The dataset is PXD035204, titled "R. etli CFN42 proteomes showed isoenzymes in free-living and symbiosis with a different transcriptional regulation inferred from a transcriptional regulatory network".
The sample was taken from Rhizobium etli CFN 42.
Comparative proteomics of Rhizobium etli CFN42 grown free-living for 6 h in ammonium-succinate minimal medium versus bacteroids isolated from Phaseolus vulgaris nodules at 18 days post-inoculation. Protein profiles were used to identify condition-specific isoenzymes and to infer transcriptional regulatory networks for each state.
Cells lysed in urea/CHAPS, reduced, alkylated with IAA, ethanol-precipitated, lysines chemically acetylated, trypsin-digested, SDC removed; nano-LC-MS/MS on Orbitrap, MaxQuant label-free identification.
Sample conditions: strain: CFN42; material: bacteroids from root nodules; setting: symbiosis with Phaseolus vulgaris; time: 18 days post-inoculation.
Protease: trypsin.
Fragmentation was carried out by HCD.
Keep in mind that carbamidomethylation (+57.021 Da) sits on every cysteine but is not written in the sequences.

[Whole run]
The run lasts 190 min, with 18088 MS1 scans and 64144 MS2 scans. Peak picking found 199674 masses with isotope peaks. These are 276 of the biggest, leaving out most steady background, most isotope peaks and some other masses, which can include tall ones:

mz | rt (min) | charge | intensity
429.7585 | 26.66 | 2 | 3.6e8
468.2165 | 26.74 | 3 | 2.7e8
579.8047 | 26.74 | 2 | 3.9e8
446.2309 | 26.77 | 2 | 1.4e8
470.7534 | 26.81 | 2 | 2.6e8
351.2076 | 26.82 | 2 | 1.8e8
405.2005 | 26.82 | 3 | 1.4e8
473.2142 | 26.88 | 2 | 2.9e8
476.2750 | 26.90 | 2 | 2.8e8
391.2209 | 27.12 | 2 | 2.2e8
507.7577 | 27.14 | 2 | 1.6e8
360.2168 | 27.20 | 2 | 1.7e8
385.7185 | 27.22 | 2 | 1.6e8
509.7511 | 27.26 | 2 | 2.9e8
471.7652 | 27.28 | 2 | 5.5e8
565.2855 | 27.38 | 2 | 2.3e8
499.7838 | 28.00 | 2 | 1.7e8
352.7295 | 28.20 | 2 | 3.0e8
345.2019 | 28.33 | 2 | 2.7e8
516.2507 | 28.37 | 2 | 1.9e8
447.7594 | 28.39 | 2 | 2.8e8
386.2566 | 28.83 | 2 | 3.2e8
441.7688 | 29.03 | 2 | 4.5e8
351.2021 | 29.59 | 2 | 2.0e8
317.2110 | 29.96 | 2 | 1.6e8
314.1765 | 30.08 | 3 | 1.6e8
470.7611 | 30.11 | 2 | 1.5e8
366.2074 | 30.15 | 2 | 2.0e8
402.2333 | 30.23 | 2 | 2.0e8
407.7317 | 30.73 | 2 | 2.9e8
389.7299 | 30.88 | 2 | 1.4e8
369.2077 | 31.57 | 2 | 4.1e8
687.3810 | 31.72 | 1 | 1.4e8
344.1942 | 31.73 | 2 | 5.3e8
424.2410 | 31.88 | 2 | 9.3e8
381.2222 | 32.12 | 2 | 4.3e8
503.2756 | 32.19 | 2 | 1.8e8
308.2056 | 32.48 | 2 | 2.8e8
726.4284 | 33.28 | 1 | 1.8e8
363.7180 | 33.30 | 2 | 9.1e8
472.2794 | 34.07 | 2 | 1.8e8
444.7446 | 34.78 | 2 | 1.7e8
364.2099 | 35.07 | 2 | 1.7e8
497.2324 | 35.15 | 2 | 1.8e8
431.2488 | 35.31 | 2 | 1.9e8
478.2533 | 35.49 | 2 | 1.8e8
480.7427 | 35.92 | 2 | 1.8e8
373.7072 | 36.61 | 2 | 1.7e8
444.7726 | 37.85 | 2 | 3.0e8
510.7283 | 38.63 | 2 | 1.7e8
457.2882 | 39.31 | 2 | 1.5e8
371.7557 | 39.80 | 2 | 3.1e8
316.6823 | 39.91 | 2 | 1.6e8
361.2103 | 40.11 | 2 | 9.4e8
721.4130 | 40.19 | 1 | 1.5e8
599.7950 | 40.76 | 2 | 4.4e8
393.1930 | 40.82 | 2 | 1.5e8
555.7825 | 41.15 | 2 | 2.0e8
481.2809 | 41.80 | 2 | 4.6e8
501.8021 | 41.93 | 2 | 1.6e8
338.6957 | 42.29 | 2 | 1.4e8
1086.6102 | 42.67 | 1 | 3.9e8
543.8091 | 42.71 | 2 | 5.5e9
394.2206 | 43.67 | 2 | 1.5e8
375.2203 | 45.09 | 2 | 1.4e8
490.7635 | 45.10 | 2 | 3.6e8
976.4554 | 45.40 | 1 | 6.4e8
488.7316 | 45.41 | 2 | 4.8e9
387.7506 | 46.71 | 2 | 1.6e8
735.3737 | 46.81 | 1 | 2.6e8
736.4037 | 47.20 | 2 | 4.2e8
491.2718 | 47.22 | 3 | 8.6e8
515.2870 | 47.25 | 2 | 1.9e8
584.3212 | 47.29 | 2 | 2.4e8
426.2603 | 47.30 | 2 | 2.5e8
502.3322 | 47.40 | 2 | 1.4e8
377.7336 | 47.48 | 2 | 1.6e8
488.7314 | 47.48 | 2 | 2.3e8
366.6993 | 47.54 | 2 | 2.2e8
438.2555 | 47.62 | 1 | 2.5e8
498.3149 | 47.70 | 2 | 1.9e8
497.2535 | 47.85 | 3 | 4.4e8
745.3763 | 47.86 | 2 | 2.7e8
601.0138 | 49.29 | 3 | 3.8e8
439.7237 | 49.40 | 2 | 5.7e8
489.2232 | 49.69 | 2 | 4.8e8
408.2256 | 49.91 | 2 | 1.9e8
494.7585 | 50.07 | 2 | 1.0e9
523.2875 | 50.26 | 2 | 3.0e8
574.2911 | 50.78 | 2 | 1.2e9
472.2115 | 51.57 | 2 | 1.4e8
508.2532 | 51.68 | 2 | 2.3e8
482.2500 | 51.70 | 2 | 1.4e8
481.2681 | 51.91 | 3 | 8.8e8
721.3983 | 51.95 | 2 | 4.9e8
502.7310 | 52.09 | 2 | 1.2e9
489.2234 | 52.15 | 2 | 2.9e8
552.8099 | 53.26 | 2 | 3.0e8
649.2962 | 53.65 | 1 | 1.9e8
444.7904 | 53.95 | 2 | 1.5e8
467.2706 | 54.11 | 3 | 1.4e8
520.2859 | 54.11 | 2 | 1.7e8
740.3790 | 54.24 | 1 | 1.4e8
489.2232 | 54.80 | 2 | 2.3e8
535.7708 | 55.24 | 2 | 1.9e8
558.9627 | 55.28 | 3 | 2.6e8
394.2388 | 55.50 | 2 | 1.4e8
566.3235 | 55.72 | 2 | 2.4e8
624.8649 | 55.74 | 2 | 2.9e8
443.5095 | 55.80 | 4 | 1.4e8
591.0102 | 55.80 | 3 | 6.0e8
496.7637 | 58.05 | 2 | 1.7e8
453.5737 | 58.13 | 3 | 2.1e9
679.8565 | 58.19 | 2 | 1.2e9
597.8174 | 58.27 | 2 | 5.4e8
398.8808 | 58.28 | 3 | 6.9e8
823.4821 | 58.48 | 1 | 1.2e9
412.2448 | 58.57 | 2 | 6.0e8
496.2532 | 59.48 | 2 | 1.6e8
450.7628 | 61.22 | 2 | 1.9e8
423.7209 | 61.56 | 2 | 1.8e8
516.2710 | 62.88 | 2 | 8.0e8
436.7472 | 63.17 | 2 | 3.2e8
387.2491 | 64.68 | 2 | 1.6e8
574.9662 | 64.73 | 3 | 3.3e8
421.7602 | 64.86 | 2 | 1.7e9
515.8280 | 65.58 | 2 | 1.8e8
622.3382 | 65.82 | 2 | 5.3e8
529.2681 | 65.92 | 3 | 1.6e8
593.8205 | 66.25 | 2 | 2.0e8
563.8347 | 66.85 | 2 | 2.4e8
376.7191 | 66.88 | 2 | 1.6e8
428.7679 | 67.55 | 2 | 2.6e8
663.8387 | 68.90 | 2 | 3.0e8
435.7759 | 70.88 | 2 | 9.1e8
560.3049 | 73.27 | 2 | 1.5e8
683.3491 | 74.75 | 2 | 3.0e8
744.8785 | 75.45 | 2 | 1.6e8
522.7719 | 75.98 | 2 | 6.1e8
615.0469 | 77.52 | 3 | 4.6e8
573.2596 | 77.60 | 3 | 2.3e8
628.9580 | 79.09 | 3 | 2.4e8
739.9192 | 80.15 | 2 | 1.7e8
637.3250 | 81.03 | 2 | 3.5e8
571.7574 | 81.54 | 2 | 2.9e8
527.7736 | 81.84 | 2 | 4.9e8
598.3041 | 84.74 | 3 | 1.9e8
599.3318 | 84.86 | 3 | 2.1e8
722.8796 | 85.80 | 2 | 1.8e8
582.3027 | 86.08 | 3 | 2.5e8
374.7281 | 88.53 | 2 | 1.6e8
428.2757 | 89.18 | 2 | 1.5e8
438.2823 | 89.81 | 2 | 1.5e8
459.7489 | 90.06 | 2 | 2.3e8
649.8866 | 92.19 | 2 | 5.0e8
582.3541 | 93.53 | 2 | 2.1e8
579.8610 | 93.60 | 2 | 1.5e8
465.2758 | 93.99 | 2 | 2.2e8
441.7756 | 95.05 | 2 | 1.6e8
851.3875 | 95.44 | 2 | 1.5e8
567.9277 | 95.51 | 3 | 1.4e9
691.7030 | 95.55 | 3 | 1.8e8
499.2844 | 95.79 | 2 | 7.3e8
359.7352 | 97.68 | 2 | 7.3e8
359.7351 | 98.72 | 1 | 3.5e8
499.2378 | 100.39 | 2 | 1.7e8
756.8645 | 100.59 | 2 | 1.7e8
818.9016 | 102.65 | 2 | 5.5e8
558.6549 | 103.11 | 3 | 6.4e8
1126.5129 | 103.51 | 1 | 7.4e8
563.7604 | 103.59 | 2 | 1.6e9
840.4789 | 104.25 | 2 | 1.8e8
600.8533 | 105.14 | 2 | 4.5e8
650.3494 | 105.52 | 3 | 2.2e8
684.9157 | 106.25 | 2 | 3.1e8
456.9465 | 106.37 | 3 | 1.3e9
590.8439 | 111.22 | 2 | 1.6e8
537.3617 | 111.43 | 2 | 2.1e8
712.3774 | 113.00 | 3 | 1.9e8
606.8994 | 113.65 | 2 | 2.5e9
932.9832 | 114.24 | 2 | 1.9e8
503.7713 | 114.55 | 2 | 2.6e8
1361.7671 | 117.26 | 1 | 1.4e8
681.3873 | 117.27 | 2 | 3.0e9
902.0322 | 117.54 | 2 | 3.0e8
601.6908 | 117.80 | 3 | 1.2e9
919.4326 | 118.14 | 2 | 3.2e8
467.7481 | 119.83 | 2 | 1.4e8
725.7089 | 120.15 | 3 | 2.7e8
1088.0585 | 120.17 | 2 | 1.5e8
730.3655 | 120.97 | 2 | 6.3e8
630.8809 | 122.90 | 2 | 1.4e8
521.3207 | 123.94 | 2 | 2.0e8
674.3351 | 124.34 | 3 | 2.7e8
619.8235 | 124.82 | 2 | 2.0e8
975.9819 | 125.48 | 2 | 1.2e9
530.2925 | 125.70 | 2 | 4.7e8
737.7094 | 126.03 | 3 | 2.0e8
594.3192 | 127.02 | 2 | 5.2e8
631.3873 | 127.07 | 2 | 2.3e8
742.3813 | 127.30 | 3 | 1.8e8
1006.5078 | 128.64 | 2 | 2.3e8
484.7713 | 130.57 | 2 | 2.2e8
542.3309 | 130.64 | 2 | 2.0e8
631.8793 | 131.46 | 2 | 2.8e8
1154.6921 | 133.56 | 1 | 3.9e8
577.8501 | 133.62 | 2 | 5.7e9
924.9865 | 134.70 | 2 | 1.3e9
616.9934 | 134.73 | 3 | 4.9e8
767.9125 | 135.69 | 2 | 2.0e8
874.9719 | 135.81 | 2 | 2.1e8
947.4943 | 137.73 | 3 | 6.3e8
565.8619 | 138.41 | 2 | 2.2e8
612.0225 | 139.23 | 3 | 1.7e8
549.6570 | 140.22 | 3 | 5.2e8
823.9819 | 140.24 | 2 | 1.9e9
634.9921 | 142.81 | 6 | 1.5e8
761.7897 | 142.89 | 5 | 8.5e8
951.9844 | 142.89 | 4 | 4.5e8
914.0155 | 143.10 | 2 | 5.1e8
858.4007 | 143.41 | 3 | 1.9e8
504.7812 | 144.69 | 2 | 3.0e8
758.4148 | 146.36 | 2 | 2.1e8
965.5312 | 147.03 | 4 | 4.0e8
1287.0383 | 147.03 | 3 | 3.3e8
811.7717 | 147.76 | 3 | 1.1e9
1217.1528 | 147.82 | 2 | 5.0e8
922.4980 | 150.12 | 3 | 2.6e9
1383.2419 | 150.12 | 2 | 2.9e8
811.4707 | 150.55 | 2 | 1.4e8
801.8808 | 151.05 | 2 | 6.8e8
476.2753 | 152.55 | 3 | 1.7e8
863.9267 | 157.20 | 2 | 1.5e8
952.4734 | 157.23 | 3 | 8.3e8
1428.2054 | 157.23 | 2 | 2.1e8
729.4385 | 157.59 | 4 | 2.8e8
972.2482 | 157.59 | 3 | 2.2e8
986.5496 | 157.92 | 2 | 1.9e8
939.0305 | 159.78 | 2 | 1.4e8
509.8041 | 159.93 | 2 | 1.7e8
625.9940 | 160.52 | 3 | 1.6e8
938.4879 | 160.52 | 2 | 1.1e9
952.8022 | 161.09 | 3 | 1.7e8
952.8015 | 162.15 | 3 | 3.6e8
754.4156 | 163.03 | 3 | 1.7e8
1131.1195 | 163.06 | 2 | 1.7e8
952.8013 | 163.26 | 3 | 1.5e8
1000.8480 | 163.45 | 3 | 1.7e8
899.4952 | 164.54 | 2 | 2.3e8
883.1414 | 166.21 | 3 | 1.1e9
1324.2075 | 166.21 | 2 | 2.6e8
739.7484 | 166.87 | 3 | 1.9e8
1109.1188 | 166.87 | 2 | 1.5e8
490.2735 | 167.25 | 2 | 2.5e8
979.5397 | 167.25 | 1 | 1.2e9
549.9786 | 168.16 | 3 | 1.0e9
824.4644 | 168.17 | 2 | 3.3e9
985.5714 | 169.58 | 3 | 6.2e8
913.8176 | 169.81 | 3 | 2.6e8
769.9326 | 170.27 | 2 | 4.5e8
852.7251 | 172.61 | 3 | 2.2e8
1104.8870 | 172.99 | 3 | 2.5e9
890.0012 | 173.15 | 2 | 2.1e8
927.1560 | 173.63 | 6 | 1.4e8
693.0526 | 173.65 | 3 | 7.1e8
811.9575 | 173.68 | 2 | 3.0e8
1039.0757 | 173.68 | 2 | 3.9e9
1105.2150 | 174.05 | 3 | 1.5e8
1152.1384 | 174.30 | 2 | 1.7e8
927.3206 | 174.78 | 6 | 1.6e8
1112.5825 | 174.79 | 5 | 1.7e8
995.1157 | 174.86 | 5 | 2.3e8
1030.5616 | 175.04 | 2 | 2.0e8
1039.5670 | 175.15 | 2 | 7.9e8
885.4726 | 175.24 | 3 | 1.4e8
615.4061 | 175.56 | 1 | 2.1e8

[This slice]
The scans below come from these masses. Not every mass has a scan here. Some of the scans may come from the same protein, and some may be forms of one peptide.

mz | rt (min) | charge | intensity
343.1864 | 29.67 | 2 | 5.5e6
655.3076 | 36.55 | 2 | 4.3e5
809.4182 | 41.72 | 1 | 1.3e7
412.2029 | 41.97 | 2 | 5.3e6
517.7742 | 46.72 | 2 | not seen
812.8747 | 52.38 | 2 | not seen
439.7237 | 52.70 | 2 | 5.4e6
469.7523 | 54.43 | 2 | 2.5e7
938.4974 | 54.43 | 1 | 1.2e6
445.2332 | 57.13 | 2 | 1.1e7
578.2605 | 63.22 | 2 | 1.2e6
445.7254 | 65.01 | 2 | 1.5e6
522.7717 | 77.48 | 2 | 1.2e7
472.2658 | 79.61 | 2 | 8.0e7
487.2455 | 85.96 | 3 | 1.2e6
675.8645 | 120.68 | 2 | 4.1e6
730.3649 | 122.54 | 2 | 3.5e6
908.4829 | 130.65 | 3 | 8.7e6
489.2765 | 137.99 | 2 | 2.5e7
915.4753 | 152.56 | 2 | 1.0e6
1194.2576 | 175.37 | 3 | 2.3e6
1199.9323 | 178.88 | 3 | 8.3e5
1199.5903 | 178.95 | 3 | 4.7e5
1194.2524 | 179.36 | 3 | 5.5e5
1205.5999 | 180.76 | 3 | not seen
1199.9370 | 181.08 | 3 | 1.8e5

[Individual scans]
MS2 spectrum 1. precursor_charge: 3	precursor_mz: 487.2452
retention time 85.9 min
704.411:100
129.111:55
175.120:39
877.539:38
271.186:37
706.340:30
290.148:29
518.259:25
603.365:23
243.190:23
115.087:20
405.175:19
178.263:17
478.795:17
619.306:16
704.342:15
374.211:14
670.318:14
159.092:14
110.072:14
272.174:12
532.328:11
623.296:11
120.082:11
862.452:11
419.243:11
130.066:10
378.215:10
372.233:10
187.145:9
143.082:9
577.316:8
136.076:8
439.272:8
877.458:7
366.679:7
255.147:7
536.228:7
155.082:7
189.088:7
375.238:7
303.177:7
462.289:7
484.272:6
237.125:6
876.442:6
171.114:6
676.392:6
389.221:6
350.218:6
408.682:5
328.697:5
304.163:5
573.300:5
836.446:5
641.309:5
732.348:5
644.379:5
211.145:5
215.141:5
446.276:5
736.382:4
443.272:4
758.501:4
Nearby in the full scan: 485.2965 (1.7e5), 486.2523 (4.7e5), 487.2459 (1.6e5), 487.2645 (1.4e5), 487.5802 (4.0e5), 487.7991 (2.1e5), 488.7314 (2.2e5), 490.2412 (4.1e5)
ID: AAWSAPGISTLDDR 99%
Labelled peaks: {"a(2)": 115.087, "b(2)": 143.082, "immonium W": 159.092, "y(1)": 175.120, "y(2)": 290.148, "y(3)": 405.175, "y(4)": 518.259, "y(5)": 619.306, "b(7)-H2O": 623.296, "b(7)": 641.309, "y(6)": 706.340, "b(8)-H2O": 736.382, "y(8)": 876.442}

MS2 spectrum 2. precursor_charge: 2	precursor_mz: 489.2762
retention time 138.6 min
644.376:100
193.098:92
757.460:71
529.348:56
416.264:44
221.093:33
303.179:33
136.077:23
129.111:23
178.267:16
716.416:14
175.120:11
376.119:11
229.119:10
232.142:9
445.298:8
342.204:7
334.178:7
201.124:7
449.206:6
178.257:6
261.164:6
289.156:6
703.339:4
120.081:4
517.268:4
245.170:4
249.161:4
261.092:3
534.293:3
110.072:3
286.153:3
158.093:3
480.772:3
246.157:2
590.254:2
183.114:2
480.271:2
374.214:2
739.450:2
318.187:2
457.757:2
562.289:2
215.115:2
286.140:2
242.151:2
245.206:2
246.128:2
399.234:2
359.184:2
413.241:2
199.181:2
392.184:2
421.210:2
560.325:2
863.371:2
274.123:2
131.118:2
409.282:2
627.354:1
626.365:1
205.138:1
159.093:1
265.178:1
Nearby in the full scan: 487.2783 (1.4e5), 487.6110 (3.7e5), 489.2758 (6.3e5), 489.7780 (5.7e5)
ID: GYLDLLAGR 99%
Labelled peaks: {"immonium Y": 136.077, "y(1)-NH3": 158.093, "y(1)": 175.120, "a(2)": 193.098, "int. LD-CO": 201.124, "y(2)-NH3": 215.115, "b(2)": 221.093, "int. LD": 229.119, "y(2)": 232.142, "int. LAG": 242.151, "y(5)++": 265.178, "y(3)-NH3": 286.153, "y(3)": 303.179, "b(3)": 334.178, "int. LDL": 342.204, "int. YLD": 392.184, "y(4)-NH3": 399.234, "int. DLLA": 413.241, "y(4)": 416.264, "a(4)": 421.210, "b(4)": 449.206, "parent-H2O++": 480.271, "parent-H2O++ M+1": 480.772, "y(5)": 529.348, "a(5)": 534.293, "b(5)": 562.289, "y(6)-H2O": 626.365, "y(6)-NH3": 627.354, "y(6)": 644.376, "y(7)-H2O": 739.450, "y(7)": 757.460}

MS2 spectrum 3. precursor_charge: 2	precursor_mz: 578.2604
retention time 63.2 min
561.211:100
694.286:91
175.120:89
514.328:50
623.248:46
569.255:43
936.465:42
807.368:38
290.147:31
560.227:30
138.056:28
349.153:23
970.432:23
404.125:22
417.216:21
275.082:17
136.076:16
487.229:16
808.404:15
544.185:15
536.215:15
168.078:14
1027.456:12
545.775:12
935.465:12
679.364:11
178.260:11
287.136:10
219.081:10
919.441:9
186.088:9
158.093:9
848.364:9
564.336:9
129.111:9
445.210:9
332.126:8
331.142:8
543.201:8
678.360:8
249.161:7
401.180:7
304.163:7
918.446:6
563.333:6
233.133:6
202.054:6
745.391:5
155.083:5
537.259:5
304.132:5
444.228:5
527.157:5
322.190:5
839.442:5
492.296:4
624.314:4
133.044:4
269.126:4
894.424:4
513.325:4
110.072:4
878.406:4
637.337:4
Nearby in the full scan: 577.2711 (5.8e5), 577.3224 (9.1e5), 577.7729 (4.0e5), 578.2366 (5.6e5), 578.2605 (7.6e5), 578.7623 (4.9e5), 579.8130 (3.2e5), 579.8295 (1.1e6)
ID: QGYIASMDDR 99%
Labelled peaks: {"immonium Y": 136.076, "a(2)": 158.093, "b(2)-H2O": 168.078, "y(1)": 175.120, "b(2)": 186.088, "y(2)": 290.147, "b(3)-H2O": 331.142, "b(3)-NH3": 332.126, "b(3)": 349.153, "b(4)-H2O": 444.228, "b(4)-NH3": 445.210, "y(4)": 536.215, "parent-H2O++": 569.255, "y(5)": 623.248, "y(6)": 694.286, "y(7)": 807.368, "b(8)-H2O": 848.364, "y(8)": 970.432, "y(9)": 1027.456}
Probable co-eluting peptide: AM[+15.9949]QEDAAVFR, charge 2, m/z 577.27; its peaks: b(2) 219.081, y(2) 322.190, y(4) 492.296, y(5) 563.333, y(6) 678.360, y(8) 935.465

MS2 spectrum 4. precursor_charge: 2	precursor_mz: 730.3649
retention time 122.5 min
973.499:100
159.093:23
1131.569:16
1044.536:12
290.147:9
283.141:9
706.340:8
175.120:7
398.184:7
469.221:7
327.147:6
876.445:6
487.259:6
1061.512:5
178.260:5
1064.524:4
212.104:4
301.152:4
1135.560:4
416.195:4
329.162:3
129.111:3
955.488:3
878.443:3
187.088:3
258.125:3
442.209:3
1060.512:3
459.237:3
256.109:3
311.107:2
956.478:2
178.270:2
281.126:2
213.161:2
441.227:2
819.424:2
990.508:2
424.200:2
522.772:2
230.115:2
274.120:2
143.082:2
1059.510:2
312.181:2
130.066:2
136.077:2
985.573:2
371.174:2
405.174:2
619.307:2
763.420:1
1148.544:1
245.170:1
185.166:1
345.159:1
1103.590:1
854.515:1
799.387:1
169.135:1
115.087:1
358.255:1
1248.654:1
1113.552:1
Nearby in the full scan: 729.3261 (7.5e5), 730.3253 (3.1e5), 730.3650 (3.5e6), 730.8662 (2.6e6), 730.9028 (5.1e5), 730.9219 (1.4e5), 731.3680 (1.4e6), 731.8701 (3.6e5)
Same neutral mass as scan 1, at another charge, but 37 min later. Shared peaks include that scan's b(2), y(1), y(2), y(3), y(5), y(6) and y(8).
ID: AAWSAPGISTLDDR 99%
Labelled peaks: {"a(2)": 115.087, "b(2)": 143.082, "immonium W": 159.093, "y(1)": 175.120, "int. WS-H2O": 256.109, "int. AW": 258.125, "int. WS": 274.120, "y(2)": 290.147, "int. AWS-H2O": 327.147, "b(3)": 329.162, "int. AWS": 345.159, "b(4)-H2O": 398.184, "y(3)": 405.174, "b(4)": 416.195, "int. WSAP": 442.209, "b(5)-H2O": 469.221, "y(10)++": 522.772, "y(5)": 619.307, "y(6)": 706.340, "y(7)": 819.424, "y(8)": 876.445, "y(9)-H2O": 955.488, "y(9)-NH3": 956.478, "y(9)": 973.499, "y(10)": 1044.536, "y(11)-H2O": 1113.552, "y(11)": 1131.569}

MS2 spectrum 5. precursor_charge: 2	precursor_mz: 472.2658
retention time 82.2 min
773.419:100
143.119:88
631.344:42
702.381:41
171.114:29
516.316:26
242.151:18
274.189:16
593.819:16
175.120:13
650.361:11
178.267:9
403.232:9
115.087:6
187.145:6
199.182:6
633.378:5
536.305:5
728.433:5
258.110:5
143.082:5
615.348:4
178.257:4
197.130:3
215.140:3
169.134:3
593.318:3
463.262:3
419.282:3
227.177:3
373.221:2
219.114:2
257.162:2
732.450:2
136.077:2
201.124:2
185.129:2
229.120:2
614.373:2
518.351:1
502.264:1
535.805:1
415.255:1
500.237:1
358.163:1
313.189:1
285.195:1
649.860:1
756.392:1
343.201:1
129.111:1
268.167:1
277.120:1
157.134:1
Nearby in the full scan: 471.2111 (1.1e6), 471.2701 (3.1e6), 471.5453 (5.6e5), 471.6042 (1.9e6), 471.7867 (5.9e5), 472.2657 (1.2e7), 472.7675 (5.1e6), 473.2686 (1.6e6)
ID: GIAADIEVR 99%
Labelled peaks: {"int. AA-CO": 115.087, "int. AA": 143.082, "a(2)": 143.119, "int. IA-CO": 157.134, "b(2)": 171.114, "y(1)": 175.120, "int. IA": 185.129, "int. DI-CO": 201.124, "int. DI": 229.120, "b(3)": 242.151, "y(2)-NH3": 257.162, "int. AAD": 258.110, "y(2)": 274.189, "a(4)": 285.195, "b(4)": 313.189, "int. DIE": 358.163, "y(3)": 403.232, "parent-H2O++": 463.262, "y(4)": 516.316, "y(5)": 631.344, "y(6)": 702.381, "y(7)-NH3": 756.392, "y(7)": 773.419}

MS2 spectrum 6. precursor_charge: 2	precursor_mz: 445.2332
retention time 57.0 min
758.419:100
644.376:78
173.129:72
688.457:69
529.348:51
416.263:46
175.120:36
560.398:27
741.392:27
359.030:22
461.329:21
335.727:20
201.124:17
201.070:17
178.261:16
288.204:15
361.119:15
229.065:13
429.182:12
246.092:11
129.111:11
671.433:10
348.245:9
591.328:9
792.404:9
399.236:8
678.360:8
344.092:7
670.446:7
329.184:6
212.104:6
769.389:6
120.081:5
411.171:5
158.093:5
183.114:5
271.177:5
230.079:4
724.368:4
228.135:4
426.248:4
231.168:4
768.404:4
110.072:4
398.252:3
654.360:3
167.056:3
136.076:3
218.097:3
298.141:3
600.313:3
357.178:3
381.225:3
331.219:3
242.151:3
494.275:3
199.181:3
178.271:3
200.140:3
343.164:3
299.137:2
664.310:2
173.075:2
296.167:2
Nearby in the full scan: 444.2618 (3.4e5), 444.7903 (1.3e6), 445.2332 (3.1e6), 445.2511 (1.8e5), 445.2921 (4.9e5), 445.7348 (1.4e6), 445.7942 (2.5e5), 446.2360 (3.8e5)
ID: MNDIQLR 99%
Labelled peaks: {"y(1)-NH3": 158.093, "y(1)": 175.120, "a(2)": 218.097, "b(2)-NH3": 229.065, "int. ND": 230.079, "int. IQ": 242.151, "b(2)": 246.092, "y(2)-NH3": 271.177, "y(2)": 288.204, "int. NDI": 343.164, "b(3)-NH3": 344.092, "int. DIQ": 357.178, "b(3)": 361.119, "y(3)-H2O": 398.252, "y(3)-NH3": 399.236, "y(3)": 416.263, "y(4)": 529.348, "y(5)": 644.376, "y(6)-NH3": 741.392, "y(6)": 758.419}

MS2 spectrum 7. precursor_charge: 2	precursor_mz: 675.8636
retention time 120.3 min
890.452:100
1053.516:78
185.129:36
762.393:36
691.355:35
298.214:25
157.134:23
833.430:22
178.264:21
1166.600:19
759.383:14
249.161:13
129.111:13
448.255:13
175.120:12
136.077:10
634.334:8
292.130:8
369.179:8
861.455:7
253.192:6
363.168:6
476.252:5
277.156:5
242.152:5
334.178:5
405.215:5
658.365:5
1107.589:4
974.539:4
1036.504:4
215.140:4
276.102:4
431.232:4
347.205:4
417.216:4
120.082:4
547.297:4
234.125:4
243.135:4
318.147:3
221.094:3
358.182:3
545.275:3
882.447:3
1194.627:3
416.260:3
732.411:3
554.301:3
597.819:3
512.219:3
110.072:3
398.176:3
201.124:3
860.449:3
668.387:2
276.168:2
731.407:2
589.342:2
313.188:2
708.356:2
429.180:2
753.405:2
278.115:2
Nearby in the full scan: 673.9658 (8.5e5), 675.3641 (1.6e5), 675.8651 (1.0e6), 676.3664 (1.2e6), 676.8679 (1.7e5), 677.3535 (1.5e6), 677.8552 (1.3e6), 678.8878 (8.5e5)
ID: ALLYGAAGWTATR 99%
Labelled peaks: {"immonium Y": 136.077, "a(2)": 157.134, "y(1)": 175.120, "b(2)": 185.129, "int. YG": 221.094, "int. LY-CO": 249.161, "y(2)": 276.168, "int. LY": 277.156, "int. YGA": 292.130, "b(3)": 298.214, "int. LYG": 334.178, "y(3)": 347.205, "int. YGAA": 363.168, "int. LYGA": 405.215, "y(8)++": 417.216, "y(4)-NH3": 431.232, "y(4)": 448.255, "b(6)": 589.342, "y(5)": 634.334, "y(6)": 691.355, "y(7)": 762.393, "y(8)": 833.430, "y(9)": 890.452, "y(10)": 1053.516, "y(11)": 1166.600}

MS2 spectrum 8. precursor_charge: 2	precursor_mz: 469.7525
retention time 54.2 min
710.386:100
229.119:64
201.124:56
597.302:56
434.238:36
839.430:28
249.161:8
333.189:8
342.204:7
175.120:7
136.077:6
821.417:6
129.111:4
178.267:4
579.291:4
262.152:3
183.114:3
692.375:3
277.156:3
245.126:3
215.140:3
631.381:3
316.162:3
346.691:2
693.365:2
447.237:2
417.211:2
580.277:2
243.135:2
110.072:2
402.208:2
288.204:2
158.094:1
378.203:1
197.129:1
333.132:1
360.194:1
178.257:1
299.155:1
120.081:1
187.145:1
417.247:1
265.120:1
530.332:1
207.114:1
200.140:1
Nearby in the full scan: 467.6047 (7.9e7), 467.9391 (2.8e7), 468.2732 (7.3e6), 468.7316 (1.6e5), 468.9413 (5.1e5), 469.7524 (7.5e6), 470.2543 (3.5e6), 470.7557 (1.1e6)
ID: VELYTASR 99%
Labelled peaks: {"immonium Y": 136.077, "y(1)-NH3": 158.094, "y(1)": 175.120, "a(2)": 201.124, "int. EL-CO": 215.140, "b(2)": 229.119, "int. EL": 243.135, "y(2)-NH3": 245.126, "int. LY-CO": 249.161, "y(2)": 262.152, "int. YT": 265.120, "int. LY": 277.156, "y(5)++": 299.155, "y(3)-NH3": 316.162, "y(3)": 333.189, "b(3)": 342.204, "y(6)-H2O++": 346.691, "int. LYT-H2O": 360.194, "int. LYT": 378.203, "y(4)-NH3": 417.211, "y(4)": 434.238, "y(5)-H2O": 579.291, "y(5)-NH3": 580.277, "y(5)": 597.302, "y(6)-H2O": 692.375, "y(6)-NH3": 693.365, "y(6)": 710.386, "y(7)-H2O": 821.417, "y(7)": 839.430}

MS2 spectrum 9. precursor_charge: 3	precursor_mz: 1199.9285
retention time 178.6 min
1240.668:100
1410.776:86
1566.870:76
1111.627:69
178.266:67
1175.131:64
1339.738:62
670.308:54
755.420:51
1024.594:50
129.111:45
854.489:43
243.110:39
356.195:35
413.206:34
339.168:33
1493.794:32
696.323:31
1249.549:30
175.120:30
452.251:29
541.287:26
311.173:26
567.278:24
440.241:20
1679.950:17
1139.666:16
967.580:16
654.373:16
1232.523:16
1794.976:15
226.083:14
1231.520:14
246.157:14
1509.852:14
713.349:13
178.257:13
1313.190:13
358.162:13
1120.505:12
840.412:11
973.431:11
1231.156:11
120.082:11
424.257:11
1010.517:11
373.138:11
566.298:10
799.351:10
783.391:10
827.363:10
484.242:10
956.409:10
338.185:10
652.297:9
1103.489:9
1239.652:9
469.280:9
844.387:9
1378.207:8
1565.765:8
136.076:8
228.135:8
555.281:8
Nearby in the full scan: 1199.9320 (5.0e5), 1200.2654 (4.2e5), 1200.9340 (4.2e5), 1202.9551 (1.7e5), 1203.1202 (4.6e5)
ID: QNILDEMEFEPSIDAADIGVAVESGIVTLTGHAR 99%
Labelled peaks: {"immonium F": 120.082, "y(1)": 175.120, "b(2)-NH3": 226.083, "int. NI": 228.135, "b(2)": 243.110, "y(2)": 246.157, "b(3)-H2O": 338.185, "b(3)-NH3": 339.168, "b(3)": 356.195, "int. LDE": 358.162, "int. DAAD": 373.138, "int. PSID": 413.206, "y(4)": 440.241, "b(4)-NH3": 452.251, "b(4)": 469.280, "int. PSIDA": 484.242, "y(5)": 541.287, "int. PSIDAA": 555.281, "b(5)-H2O": 566.298, "b(5)-NH3": 567.278, "y(6)": 654.373, "b(6)-NH3": 696.323, "b(6)": 713.349, "y(7)": 755.420, "b(7)-NH3": 827.363, "b(7)": 844.387, "y(8)": 854.489, "b(8)-NH3": 956.409, "y(9)": 967.580, "b(8)": 973.431, "y(10)": 1024.594, "y(11)": 1111.627, "b(9)": 1120.505, "y(24)++": 1175.131, "b(10)-NH3": 1232.523, "y(25)++": 1239.652, "y(12)": 1240.668, "b(10)": 1249.549, "y(26)++": 1313.190, "y(13)": 1339.738, "y(14)": 1410.776, "y(15)": 1509.852, "y(16)": 1566.870, "y(17)": 1679.950, "y(18)": 1794.976}

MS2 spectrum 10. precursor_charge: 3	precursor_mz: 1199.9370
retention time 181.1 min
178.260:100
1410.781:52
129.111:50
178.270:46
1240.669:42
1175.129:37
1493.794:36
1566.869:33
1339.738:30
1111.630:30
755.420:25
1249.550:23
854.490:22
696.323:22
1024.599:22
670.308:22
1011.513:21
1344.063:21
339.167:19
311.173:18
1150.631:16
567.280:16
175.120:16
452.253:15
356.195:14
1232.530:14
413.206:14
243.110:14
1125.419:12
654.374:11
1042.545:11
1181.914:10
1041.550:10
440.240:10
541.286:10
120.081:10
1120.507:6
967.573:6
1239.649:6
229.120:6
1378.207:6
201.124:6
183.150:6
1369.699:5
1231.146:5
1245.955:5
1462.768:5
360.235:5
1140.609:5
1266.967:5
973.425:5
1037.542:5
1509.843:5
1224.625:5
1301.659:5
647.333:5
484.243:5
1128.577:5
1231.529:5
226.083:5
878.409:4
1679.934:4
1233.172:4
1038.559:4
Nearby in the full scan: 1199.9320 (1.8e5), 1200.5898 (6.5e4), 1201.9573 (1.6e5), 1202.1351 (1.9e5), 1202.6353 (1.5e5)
The same precursor as scan 9, but 2 min later. Recurring here: scan 9's y(12), y(13), y(14), y(15), y(16), y(17), y(24)++ and y(25)++.
ID: QNILDEMEFEPSIDAADIGVAVESGIVTLTGHAR 99%
Labelled peaks: {"immonium F": 120.081, "y(1)": 175.120, "int. SI": 201.124, "b(2)-NH3": 226.083, "int. LD": 229.120, "b(2)": 243.110, "b(3)-NH3": 339.167, "b(3)": 356.195, "int. PSID": 413.206, "y(4)": 440.240, "b(4)-NH3": 452.253, "int. PSIDA": 484.243, "y(5)": 541.286, "b(5)-NH3": 567.280, "y(6)": 654.374, "b(6)-NH3": 696.323, "y(7)": 755.420, "y(8)": 854.490, "y(9)": 967.573, "b(8)": 973.425, "y(10)": 1024.599, "y(11)": 1111.630, "b(9)": 1120.507, "y(24)++": 1175.129, "y(25)-NH3++": 1231.146, "b(10)-H2O": 1231.529, "b(10)-NH3": 1232.530, "y(25)++": 1239.649, "y(12)": 1240.669, "b(10)": 1249.550, "y(13)": 1339.738, "y(14)": 1410.781, "y(15)": 1509.843, "y(16)": 1566.869, "y(17)": 1679.934}

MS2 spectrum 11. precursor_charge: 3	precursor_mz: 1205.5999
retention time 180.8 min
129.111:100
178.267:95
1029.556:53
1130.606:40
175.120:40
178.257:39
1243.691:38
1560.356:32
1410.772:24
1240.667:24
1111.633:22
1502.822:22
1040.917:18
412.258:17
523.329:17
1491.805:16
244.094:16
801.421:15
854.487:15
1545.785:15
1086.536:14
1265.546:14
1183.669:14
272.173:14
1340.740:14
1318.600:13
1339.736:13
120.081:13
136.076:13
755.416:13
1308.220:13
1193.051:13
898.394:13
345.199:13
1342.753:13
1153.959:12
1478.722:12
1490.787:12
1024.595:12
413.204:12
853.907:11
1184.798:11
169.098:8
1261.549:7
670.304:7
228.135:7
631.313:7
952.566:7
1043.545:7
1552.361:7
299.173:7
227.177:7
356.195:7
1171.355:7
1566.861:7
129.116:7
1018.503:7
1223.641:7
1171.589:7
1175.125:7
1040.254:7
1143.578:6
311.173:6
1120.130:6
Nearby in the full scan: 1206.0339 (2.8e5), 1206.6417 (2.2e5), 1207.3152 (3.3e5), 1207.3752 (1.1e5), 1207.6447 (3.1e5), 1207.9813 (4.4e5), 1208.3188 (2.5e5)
ID: QNILDEM[+15.9949]EFEPSIDAADIGVAVESGIVTLTGHAR isolated at M+1 90%
Labelled peaks: {"immonium F": 120.081, "y(1)": 175.120, "int. GVA": 228.135, "b(3)": 356.195, "int. PSID": 413.204, "y(7)": 755.416, "y(8)": 854.487, "y(10)": 1024.595, "y(11)": 1111.633, "y(24)++": 1175.125, "y(12)-NH3": 1223.641, "y(12)": 1240.667, "b(10)": 1265.546, "y(13)": 1339.736, "y(13) M+1": 1340.740, "y(14)": 1410.772, "y(16)": 1566.861}

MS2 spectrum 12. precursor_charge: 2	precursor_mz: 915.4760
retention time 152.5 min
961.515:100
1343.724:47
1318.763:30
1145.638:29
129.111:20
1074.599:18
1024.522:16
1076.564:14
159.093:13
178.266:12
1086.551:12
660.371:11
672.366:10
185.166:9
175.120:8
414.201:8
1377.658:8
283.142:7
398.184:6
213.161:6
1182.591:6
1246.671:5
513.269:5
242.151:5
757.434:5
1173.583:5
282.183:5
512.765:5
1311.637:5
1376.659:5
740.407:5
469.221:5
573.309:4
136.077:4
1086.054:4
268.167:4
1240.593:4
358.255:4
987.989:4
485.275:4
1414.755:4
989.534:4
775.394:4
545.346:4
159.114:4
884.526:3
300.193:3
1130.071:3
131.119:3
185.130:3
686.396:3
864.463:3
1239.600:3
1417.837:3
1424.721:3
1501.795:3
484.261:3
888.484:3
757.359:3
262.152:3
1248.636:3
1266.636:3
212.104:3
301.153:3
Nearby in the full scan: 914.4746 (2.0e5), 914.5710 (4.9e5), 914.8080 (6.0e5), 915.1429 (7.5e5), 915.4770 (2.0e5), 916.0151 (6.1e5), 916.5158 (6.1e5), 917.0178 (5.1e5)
Relative to scan 4, the neutral mass is about 370.22 Da heavier. Moved by the same mass: scan 4's y(1) to 545.346 (y(5) here), y(2) to 660.371 (y(6) here), y(3) to 775.394 (y(7) here), y(5) to 989.534 (y(9) here), y(6) to 1076.564 (y(10) here).
ID: AAWSAPGISTLDDRLTVG 99%
Labelled peaks: {"immonium W": 159.093, "int. PGI": 268.167, "b(4)-H2O": 398.184, "b(5)-H2O": 469.221, "y(5)": 545.346, "y(6)": 660.371, "y(13)++": 672.366, "y(7)": 775.394, "y(8)": 888.484, "y(9)": 989.534, "y(10)": 1076.564, "y(12)": 1246.671, "y(13)": 1343.724, "y(14)": 1414.755, "y(15)": 1501.795}

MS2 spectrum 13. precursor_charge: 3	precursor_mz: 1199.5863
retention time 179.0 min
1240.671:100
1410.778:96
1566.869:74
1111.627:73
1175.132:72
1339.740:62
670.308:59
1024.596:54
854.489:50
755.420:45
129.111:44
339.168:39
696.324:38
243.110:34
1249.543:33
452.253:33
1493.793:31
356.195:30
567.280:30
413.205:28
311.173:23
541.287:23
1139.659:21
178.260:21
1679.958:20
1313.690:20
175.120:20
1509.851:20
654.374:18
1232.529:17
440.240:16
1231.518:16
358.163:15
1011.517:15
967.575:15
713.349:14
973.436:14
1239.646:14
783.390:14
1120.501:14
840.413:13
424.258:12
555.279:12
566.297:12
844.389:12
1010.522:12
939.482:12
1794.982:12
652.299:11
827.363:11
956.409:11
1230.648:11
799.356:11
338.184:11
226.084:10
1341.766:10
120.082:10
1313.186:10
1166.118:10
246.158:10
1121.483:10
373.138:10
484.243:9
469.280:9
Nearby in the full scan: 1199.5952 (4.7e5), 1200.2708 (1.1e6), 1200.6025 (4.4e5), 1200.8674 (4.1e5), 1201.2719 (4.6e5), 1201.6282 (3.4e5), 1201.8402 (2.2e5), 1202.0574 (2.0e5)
Compared with scan 9, this peptide measures about 1.03 Da lighter. Recurring here: scan 9's y(14), y(15), y(16), y(17), y(18), y(24)++, y(25)++ and y(26)++.
ID: [-17.0265]-QNILDEM[+15.9949]EFEPSIDAADIGVAVESGIVTLTGHAR 99%
Labelled peaks: {"immonium F": 120.082, "y(1)": 175.120, "b(2)": 226.084, "y(2)": 246.158, "a(3)": 311.173, "b(3)": 339.168, "int. LDE": 358.163, "int. DAAD": 373.138, "int. PSID": 413.205, "a(4)": 424.258, "y(4)": 440.240, "b(4)": 452.253, "int. PSIDA": 484.243, "y(5)": 541.287, "int. PSIDAA": 555.279, "b(5)": 567.280, "y(6)": 654.374, "b(6)": 696.324, "y(7)": 755.420, "y(8)": 854.489, "y(9)": 967.575, "y(10)": 1024.596, "y(11)": 1111.627, "y(24)-H2O++": 1166.118, "y(24)++": 1175.132, "y(25)-H2O++": 1230.648, "y(25)++": 1239.646, "y(12)": 1240.671, "y(26)++": 1313.186, "y(26)++ M+1": 1313.690, "y(13)": 1339.740, "y(14)": 1410.778, "y(15)": 1509.851, "y(16)": 1566.869, "y(17)": 1679.958, "y(18)": 1794.982}

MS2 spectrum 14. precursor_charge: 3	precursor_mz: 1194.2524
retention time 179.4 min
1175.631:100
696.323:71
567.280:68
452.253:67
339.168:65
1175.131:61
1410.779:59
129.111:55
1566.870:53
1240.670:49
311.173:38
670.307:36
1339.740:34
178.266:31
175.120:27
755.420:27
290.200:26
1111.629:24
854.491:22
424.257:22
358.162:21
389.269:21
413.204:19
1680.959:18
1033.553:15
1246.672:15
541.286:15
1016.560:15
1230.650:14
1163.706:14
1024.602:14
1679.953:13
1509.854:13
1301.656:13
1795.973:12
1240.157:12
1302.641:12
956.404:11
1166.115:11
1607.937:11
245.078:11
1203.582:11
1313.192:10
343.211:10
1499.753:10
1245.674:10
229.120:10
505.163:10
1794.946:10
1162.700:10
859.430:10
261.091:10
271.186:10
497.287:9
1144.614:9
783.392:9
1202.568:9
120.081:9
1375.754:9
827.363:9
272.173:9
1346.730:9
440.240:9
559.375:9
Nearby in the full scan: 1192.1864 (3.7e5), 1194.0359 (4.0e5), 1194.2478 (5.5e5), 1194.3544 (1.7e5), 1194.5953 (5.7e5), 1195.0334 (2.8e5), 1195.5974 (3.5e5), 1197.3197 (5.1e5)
Compared with scan 13, this peptide measures about 16.00 Da lighter. The peaks in common include scan 13's y(12), y(13), y(14), y(15), y(16), y(17), y(24)++ and y(26)++.
ID: [-17.0265]-QNILDEMEFEPSIDAADIGVAVESGIVTLTGHAR 90%
Labelled peaks: {"immonium F": 120.081, "y(1)": 175.120, "int. LD": 229.120, "int. DE": 245.078, "int. EM": 261.091, "a(3)": 311.173, "b(3)": 339.168, "int. LDE": 358.162, "int. PSID": 413.204, "a(4)": 424.257, "y(4)": 440.240, "b(4)": 452.253, "int. DEME": 505.163, "y(5)": 541.286, "b(5)": 567.280, "b(6)": 696.323, "y(7)": 755.420, "b(7)": 827.363, "y(8)": 854.491, "b(8)": 956.404, "y(10)": 1024.602, "y(11)": 1111.629, "y(24)-H2O++": 1166.115, "y(24)++": 1175.131, "y(24)++ M+1": 1175.631, "y(25)-H2O++": 1230.650, "y(12)": 1240.670, "y(26)++": 1313.192, "y(13)": 1339.740, "y(14)": 1410.779, "y(15)": 1509.854, "y(16)": 1566.870, "y(17)": 1679.953, "y(17) M+1": 1680.959}

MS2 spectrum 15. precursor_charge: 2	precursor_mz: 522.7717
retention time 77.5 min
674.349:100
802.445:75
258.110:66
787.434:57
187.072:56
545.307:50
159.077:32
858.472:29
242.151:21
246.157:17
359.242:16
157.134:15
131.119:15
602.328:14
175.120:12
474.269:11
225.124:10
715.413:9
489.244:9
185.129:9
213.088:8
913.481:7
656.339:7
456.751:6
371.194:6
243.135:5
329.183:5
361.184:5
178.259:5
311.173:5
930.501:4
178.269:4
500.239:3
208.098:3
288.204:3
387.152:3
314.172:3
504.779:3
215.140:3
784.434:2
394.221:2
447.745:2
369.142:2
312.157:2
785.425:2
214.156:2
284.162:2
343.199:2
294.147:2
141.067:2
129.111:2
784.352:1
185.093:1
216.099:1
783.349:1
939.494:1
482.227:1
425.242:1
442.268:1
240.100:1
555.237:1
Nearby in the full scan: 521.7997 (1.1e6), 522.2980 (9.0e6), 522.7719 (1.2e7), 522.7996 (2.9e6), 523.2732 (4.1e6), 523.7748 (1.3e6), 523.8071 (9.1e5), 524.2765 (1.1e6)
ID: DAALEADAIR 99%
Labelled peaks: {"int. AL-CO": 157.134, "a(2)": 159.077, "y(1)": 175.120, "int. AL": 185.129, "b(2)": 187.072, "int. LE-CO": 215.140, "int. LE-H2O": 225.124, "b(3)-H2O": 240.100, "int. LE": 243.135, "b(3)": 258.110, "y(2)": 288.204, "int. ALE": 314.172, "a(4)": 343.199, "y(3)": 359.242, "b(4)": 371.194, "int. EADA": 387.152, "y(7)++": 394.221, "y(4)": 474.269, "b(5)-H2O": 482.227, "b(5)": 500.239, "y(5)": 545.307, "y(6)-H2O": 656.339, "y(6)": 674.349, "y(7)": 787.434, "y(8)": 858.472}

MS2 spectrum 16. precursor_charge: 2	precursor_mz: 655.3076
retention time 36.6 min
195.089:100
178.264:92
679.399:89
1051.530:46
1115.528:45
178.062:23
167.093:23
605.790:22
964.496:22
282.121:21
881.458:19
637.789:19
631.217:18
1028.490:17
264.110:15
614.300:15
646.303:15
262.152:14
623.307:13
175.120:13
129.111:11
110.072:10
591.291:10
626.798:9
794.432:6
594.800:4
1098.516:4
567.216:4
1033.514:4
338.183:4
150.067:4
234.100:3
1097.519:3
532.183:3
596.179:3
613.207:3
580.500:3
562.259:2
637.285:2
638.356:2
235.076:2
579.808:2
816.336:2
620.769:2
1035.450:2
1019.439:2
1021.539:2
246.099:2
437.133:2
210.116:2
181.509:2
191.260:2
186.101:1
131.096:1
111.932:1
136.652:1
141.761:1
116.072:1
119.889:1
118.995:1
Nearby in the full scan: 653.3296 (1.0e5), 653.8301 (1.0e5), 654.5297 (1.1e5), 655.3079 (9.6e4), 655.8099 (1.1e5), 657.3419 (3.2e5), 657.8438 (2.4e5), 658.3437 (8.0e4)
ID: not identified

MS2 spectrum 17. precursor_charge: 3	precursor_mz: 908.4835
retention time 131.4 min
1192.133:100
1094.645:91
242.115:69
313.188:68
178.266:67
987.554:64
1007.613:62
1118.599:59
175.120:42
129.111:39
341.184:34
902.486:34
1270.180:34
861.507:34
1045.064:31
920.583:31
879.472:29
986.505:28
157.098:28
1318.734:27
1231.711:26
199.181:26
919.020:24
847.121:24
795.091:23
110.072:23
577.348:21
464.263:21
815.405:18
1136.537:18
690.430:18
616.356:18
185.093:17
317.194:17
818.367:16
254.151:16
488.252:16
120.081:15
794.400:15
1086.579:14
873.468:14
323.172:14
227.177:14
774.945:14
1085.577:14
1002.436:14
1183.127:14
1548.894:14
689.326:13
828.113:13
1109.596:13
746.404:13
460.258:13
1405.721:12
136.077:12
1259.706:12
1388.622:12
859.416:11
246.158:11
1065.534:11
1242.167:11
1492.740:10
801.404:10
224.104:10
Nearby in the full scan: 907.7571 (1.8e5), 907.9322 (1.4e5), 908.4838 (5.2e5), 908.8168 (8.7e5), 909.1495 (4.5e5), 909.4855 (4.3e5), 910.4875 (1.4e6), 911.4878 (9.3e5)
ID: no confident match

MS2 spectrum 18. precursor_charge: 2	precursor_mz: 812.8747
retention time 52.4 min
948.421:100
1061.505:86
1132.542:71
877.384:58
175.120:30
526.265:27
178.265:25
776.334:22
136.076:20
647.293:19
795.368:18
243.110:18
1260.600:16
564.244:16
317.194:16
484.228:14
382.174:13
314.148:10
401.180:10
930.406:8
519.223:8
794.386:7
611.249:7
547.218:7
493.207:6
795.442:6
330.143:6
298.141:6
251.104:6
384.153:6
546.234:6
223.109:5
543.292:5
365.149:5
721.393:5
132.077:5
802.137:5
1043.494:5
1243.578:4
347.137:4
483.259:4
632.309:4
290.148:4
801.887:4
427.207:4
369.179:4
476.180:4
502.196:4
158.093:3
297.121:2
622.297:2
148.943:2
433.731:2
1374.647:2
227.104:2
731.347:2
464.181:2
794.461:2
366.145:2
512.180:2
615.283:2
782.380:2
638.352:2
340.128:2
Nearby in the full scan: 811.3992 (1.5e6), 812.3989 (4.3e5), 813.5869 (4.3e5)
ID: YSNQALATEYGHDR 99%
Labelled peaks: {"immonium Y": 136.076, "y(1)-NH3": 158.093, "y(1)": 175.120, "a(2)": 223.109, "int. NQ": 243.110, "b(2)": 251.104, "y(2)": 290.148, "int. NQA": 314.148, "int. SNQ": 330.143, "b(3)-H2O": 347.137, "b(3)": 365.149, "int. SNQA": 401.180, "y(3)": 427.207, "b(4)-NH3": 476.180, "y(4)": 484.228, "b(4)": 493.207, "b(5)-H2O": 546.234, "b(5)-NH3": 547.218, "b(5)": 564.244, "y(11)-NH3++": 622.297, "y(5)": 647.293, "y(13)++": 731.347, "y(6)": 776.334, "y(7)": 877.384, "y(8)-H2O": 930.406, "y(8)": 948.421, "y(9)-H2O": 1043.494, "y(9)": 1061.505, "y(10)": 1132.542, "y(11)-NH3": 1243.578, "y(11)": 1260.600, "y(12)": 1374.647}

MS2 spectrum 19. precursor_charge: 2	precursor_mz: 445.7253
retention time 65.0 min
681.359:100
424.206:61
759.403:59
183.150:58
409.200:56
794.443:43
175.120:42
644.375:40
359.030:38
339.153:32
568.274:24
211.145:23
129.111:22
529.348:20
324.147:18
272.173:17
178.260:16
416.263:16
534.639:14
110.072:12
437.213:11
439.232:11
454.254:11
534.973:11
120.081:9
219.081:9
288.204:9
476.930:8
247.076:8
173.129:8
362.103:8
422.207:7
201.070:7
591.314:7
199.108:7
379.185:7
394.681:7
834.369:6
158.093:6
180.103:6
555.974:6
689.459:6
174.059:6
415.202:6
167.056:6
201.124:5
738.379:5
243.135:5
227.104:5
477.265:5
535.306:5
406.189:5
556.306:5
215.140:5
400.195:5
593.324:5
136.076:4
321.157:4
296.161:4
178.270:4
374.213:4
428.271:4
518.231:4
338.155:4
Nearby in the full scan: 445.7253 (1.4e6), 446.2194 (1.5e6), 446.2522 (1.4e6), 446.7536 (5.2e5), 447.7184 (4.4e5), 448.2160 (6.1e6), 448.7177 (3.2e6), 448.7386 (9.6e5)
Relative to scan 6, this peptide measures about 0.98 Da heavier. Shared peaks include that scan's y(1), y(2), y(3), y(4) and y(5). Moved by the same mass: that scan's b(2) to 247.076, b(3) to 362.103, y(6) to 759.403.
ID: MN[+0.9840]DIQLR 99%
Labelled peaks: {"y(1)-NH3": 158.093, "y(1)": 175.120, "a(2)": 219.081, "b(2)": 247.076, "y(2)": 288.204, "b(3)": 362.103, "y(3)": 416.263, "parent-NH3++": 437.213, "y(4)": 529.348, "y(5)": 644.375, "y(6)": 759.403}

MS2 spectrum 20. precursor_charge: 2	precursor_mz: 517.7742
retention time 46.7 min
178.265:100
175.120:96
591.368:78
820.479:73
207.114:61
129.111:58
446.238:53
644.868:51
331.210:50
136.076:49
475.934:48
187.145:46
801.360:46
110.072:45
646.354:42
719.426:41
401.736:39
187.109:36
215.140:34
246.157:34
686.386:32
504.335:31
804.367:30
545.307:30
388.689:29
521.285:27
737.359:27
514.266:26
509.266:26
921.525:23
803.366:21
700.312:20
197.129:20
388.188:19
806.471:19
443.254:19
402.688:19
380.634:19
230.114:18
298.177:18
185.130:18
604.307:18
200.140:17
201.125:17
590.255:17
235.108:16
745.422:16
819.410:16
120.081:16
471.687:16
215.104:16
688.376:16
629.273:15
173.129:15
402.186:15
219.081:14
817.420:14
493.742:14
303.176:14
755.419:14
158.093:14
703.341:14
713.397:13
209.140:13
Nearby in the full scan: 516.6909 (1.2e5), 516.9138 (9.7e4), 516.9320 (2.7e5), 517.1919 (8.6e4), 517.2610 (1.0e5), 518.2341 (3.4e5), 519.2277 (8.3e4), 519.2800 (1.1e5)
ID: RIEDAFQR 25%
Labelled peaks: {"immonium F": 120.081, "y(1)-NH3": 158.093, "y(1)": 175.120, "y(2)": 303.176, "parent-NH3++": 509.266, "b(4)": 514.266, "y(4)": 521.285}

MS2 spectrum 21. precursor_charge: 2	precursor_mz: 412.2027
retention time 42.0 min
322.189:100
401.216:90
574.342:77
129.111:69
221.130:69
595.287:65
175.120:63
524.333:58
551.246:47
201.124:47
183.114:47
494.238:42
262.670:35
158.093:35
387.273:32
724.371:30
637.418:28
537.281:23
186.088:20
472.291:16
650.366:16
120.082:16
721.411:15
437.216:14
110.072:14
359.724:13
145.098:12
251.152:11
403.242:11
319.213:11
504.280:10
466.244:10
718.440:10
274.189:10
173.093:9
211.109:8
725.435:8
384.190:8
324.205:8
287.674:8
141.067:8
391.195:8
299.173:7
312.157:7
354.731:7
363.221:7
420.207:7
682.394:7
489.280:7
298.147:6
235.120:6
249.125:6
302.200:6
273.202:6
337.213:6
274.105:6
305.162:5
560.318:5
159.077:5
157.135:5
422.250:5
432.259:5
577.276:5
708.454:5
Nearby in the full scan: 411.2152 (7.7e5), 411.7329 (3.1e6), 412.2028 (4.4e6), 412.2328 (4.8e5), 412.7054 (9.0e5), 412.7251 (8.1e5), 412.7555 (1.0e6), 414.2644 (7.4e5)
ID: EVTGDFR 95%
Labelled peaks: {"immonium F": 120.082, "y(1)-NH3": 158.093, "y(1)": 175.120, "a(2)": 201.124, "b(2)-H2O": 211.109, "int. TGD": 274.105, "y(5)++": 298.147, "y(2)-NH3": 305.162, "b(3)-H2O": 312.157, "y(2)": 322.189, "y(3)": 437.216, "y(4)": 494.238, "y(5)-H2O": 577.276, "y(5)": 595.287}
Probable co-eluting peptide: NALHLVR, charge 2, m/z 411.75; its peaks: b(2) 186.088, y(2) 274.189, b(3) 299.173, y(3) 387.273, y(4) 524.333, y(5) 637.418, y(6) 708.454

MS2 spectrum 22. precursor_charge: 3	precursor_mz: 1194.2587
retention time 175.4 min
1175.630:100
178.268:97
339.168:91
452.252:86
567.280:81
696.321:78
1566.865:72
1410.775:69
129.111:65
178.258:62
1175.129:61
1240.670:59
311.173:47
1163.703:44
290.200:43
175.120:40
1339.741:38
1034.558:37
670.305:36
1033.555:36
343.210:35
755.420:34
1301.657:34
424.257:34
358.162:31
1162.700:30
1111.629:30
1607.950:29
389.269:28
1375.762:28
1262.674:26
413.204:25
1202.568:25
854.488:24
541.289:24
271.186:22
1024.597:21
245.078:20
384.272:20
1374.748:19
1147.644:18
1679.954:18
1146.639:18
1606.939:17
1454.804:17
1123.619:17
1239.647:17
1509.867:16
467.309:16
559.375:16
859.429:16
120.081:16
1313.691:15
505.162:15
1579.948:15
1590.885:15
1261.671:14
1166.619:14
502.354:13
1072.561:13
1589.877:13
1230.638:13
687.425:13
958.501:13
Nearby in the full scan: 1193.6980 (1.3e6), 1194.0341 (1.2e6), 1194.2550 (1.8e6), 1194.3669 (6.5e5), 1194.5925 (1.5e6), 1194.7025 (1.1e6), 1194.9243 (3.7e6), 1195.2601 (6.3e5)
The same precursor as scan 14, but 4 min earlier. The peaks in common include that scan's y(10), y(11), y(12), y(13), y(14), y(16), y(17) and y(24)++.
ID: [-17.0265]-QNILDEMEFEPSIDAADIGVAVESGIVTLTGHAR 99%
Labelled peaks: {"immonium F": 120.081, "y(1)": 175.120, "int. DE": 245.078, "a(3)": 311.173, "b(3)": 339.168, "int. LDE": 358.162, "int. PSID": 413.204, "a(4)": 424.257, "b(4)": 452.252, "int. DEME": 505.162, "y(5)": 541.289, "b(5)": 567.280, "b(6)": 696.321, "y(7)": 755.420, "y(8)": 854.488, "y(10)": 1024.597, "y(11)": 1111.629, "y(24)-NH3++": 1166.619, "y(24)++": 1175.129, "y(24)++ M+1": 1175.630, "y(25)-H2O++": 1230.638, "y(25)++": 1239.647, "y(12)": 1240.670, "y(13)": 1339.741, "y(14)": 1410.775, "y(16)": 1566.865, "y(17)": 1679.954}

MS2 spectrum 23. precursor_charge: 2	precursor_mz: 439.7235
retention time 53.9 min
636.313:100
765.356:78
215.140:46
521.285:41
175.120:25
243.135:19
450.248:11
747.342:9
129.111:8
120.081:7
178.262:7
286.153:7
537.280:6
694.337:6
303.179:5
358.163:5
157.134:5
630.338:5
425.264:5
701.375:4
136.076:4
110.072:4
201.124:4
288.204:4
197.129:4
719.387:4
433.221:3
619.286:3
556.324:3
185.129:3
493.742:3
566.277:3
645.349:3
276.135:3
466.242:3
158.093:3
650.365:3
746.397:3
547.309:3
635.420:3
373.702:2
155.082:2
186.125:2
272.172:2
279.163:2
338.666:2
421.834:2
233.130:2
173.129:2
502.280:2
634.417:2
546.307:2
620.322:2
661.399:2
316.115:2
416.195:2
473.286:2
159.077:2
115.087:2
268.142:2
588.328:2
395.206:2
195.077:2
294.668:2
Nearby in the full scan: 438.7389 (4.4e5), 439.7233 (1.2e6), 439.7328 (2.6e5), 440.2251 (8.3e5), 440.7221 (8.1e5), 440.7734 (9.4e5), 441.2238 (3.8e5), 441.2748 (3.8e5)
ID: IEDAFQR 99%
Labelled peaks: {"immonium F": 120.081, "y(1)-NH3": 158.093, "y(1)": 175.120, "a(2)": 215.140, "b(2)": 243.135, "int. FQ": 276.135, "y(2)-NH3": 286.153, "y(2)": 303.179, "int. EDA": 316.115, "b(3)": 358.163, "y(3)-NH3": 433.221, "y(3)": 450.248, "y(4)": 521.285, "y(5)-NH3": 619.286, "y(5)": 636.313, "y(6)-H2O": 747.342, "y(6)": 765.356}

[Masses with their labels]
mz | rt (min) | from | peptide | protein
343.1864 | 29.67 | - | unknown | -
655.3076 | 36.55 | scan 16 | unknown | -
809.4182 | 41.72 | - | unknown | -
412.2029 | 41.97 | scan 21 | EVTGDFR | Hypothetical conserved protein (Q2K445)
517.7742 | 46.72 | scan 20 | RIEDAFQR (only a guess) | Hypothetical conserved protein (Q8KKV1), if the peptide is right
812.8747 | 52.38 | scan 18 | YSNQALATEYGHDR | Hypothetical conserved protein (Q2K445)
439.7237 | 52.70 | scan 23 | IEDAFQR | Hypothetical conserved protein (Q8KKV1)
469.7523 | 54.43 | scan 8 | VELYTASR | Hypothetical conserved protein (Q2K447)
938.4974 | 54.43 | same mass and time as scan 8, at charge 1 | VELYTASR | Hypothetical conserved protein (Q2K447)
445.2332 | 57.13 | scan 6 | MNDIQLR | Hypothetical conserved protein (Q8KKV1)
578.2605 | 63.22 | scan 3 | QGYIASMDDR | Hypothetical conserved protein (Q2K445)
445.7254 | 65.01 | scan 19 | MN[+0.9840]DIQLR | Hypothetical conserved protein (Q8KKV1)
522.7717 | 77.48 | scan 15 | DAALEADAIR | Hypothetical conserved protein (Q8KKV1)
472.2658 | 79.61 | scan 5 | GIAADIEVR | Hypothetical conserved protein (Q8KKV1)
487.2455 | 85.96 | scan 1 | AAWSAPGISTLDDR | Hypothetical conserved protein (Q8KKV1)
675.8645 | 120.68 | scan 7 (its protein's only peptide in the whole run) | ALLYGAAGWTATR | ropB2 (rests on one peptide)
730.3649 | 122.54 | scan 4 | AAWSAPGISTLDDR | Hypothetical conserved protein (Q8KKV1)
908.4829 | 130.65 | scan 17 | unknown | -
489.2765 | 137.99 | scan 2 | GYLDLLAGR | Hypothetical conserved protein (Q2K447)
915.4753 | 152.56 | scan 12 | AAWSAPGISTLDDRLTVG | Hypothetical conserved protein (Q8KKV1)
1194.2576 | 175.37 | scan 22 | [-17.0265]-QNILDEMEFEPSIDAADIGVAVESGIVTLTGHAR | Hypothetical conserved protein (Q8KKV1)
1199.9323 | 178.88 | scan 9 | QNILDEMEFEPSIDAADIGVAVESGIVTLTGHAR | Hypothetical conserved protein (Q8KKV1)
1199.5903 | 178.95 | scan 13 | [-17.0265]-QNILDEM[+15.9949]EFEPSIDAADIGVAVESGIVTLTGHAR | Hypothetical conserved protein (Q8KKV1)
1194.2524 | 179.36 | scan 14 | [-17.0265]-QNILDEMEFEPSIDAADIGVAVESGIVTLTGHAR | Hypothetical conserved protein (Q8KKV1)
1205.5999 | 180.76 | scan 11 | QNILDEM[+15.9949]EFEPSIDAADIGVAVESGIVTLTGHAR isolated at M+1 | Hypothetical conserved protein (Q8KKV1)
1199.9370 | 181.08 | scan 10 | QNILDEMEFEPSIDAADIGVAVESGIVTLTGHAR | Hypothetical conserved protein (Q8KKV1)

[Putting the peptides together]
- Scans 1, 4, 5, 6, 9, 10, 11, 12, 13, 14, 15, 19, 22 and 23: 7 peptides of Hypothetical conserved protein (RHE_PD00022, Q8KKV1). These scans cover residues 1-41, 61-69, 156-172 and 198-215 of its 215 residues. Scan 20 may belong here too.
- Scans 2 and 8: 2 peptides of Hypothetical conserved protein (RHE_CH03634, Q2K447). These scans cover residues 188-195 and 207-215 of its 239 residues.
- Scans 3, 18 and 21: 3 peptides of Hypothetical conserved protein (RHE_CH03636, Q2K445). These scans cover residues 47-56 and 154-174 of its 181 residues.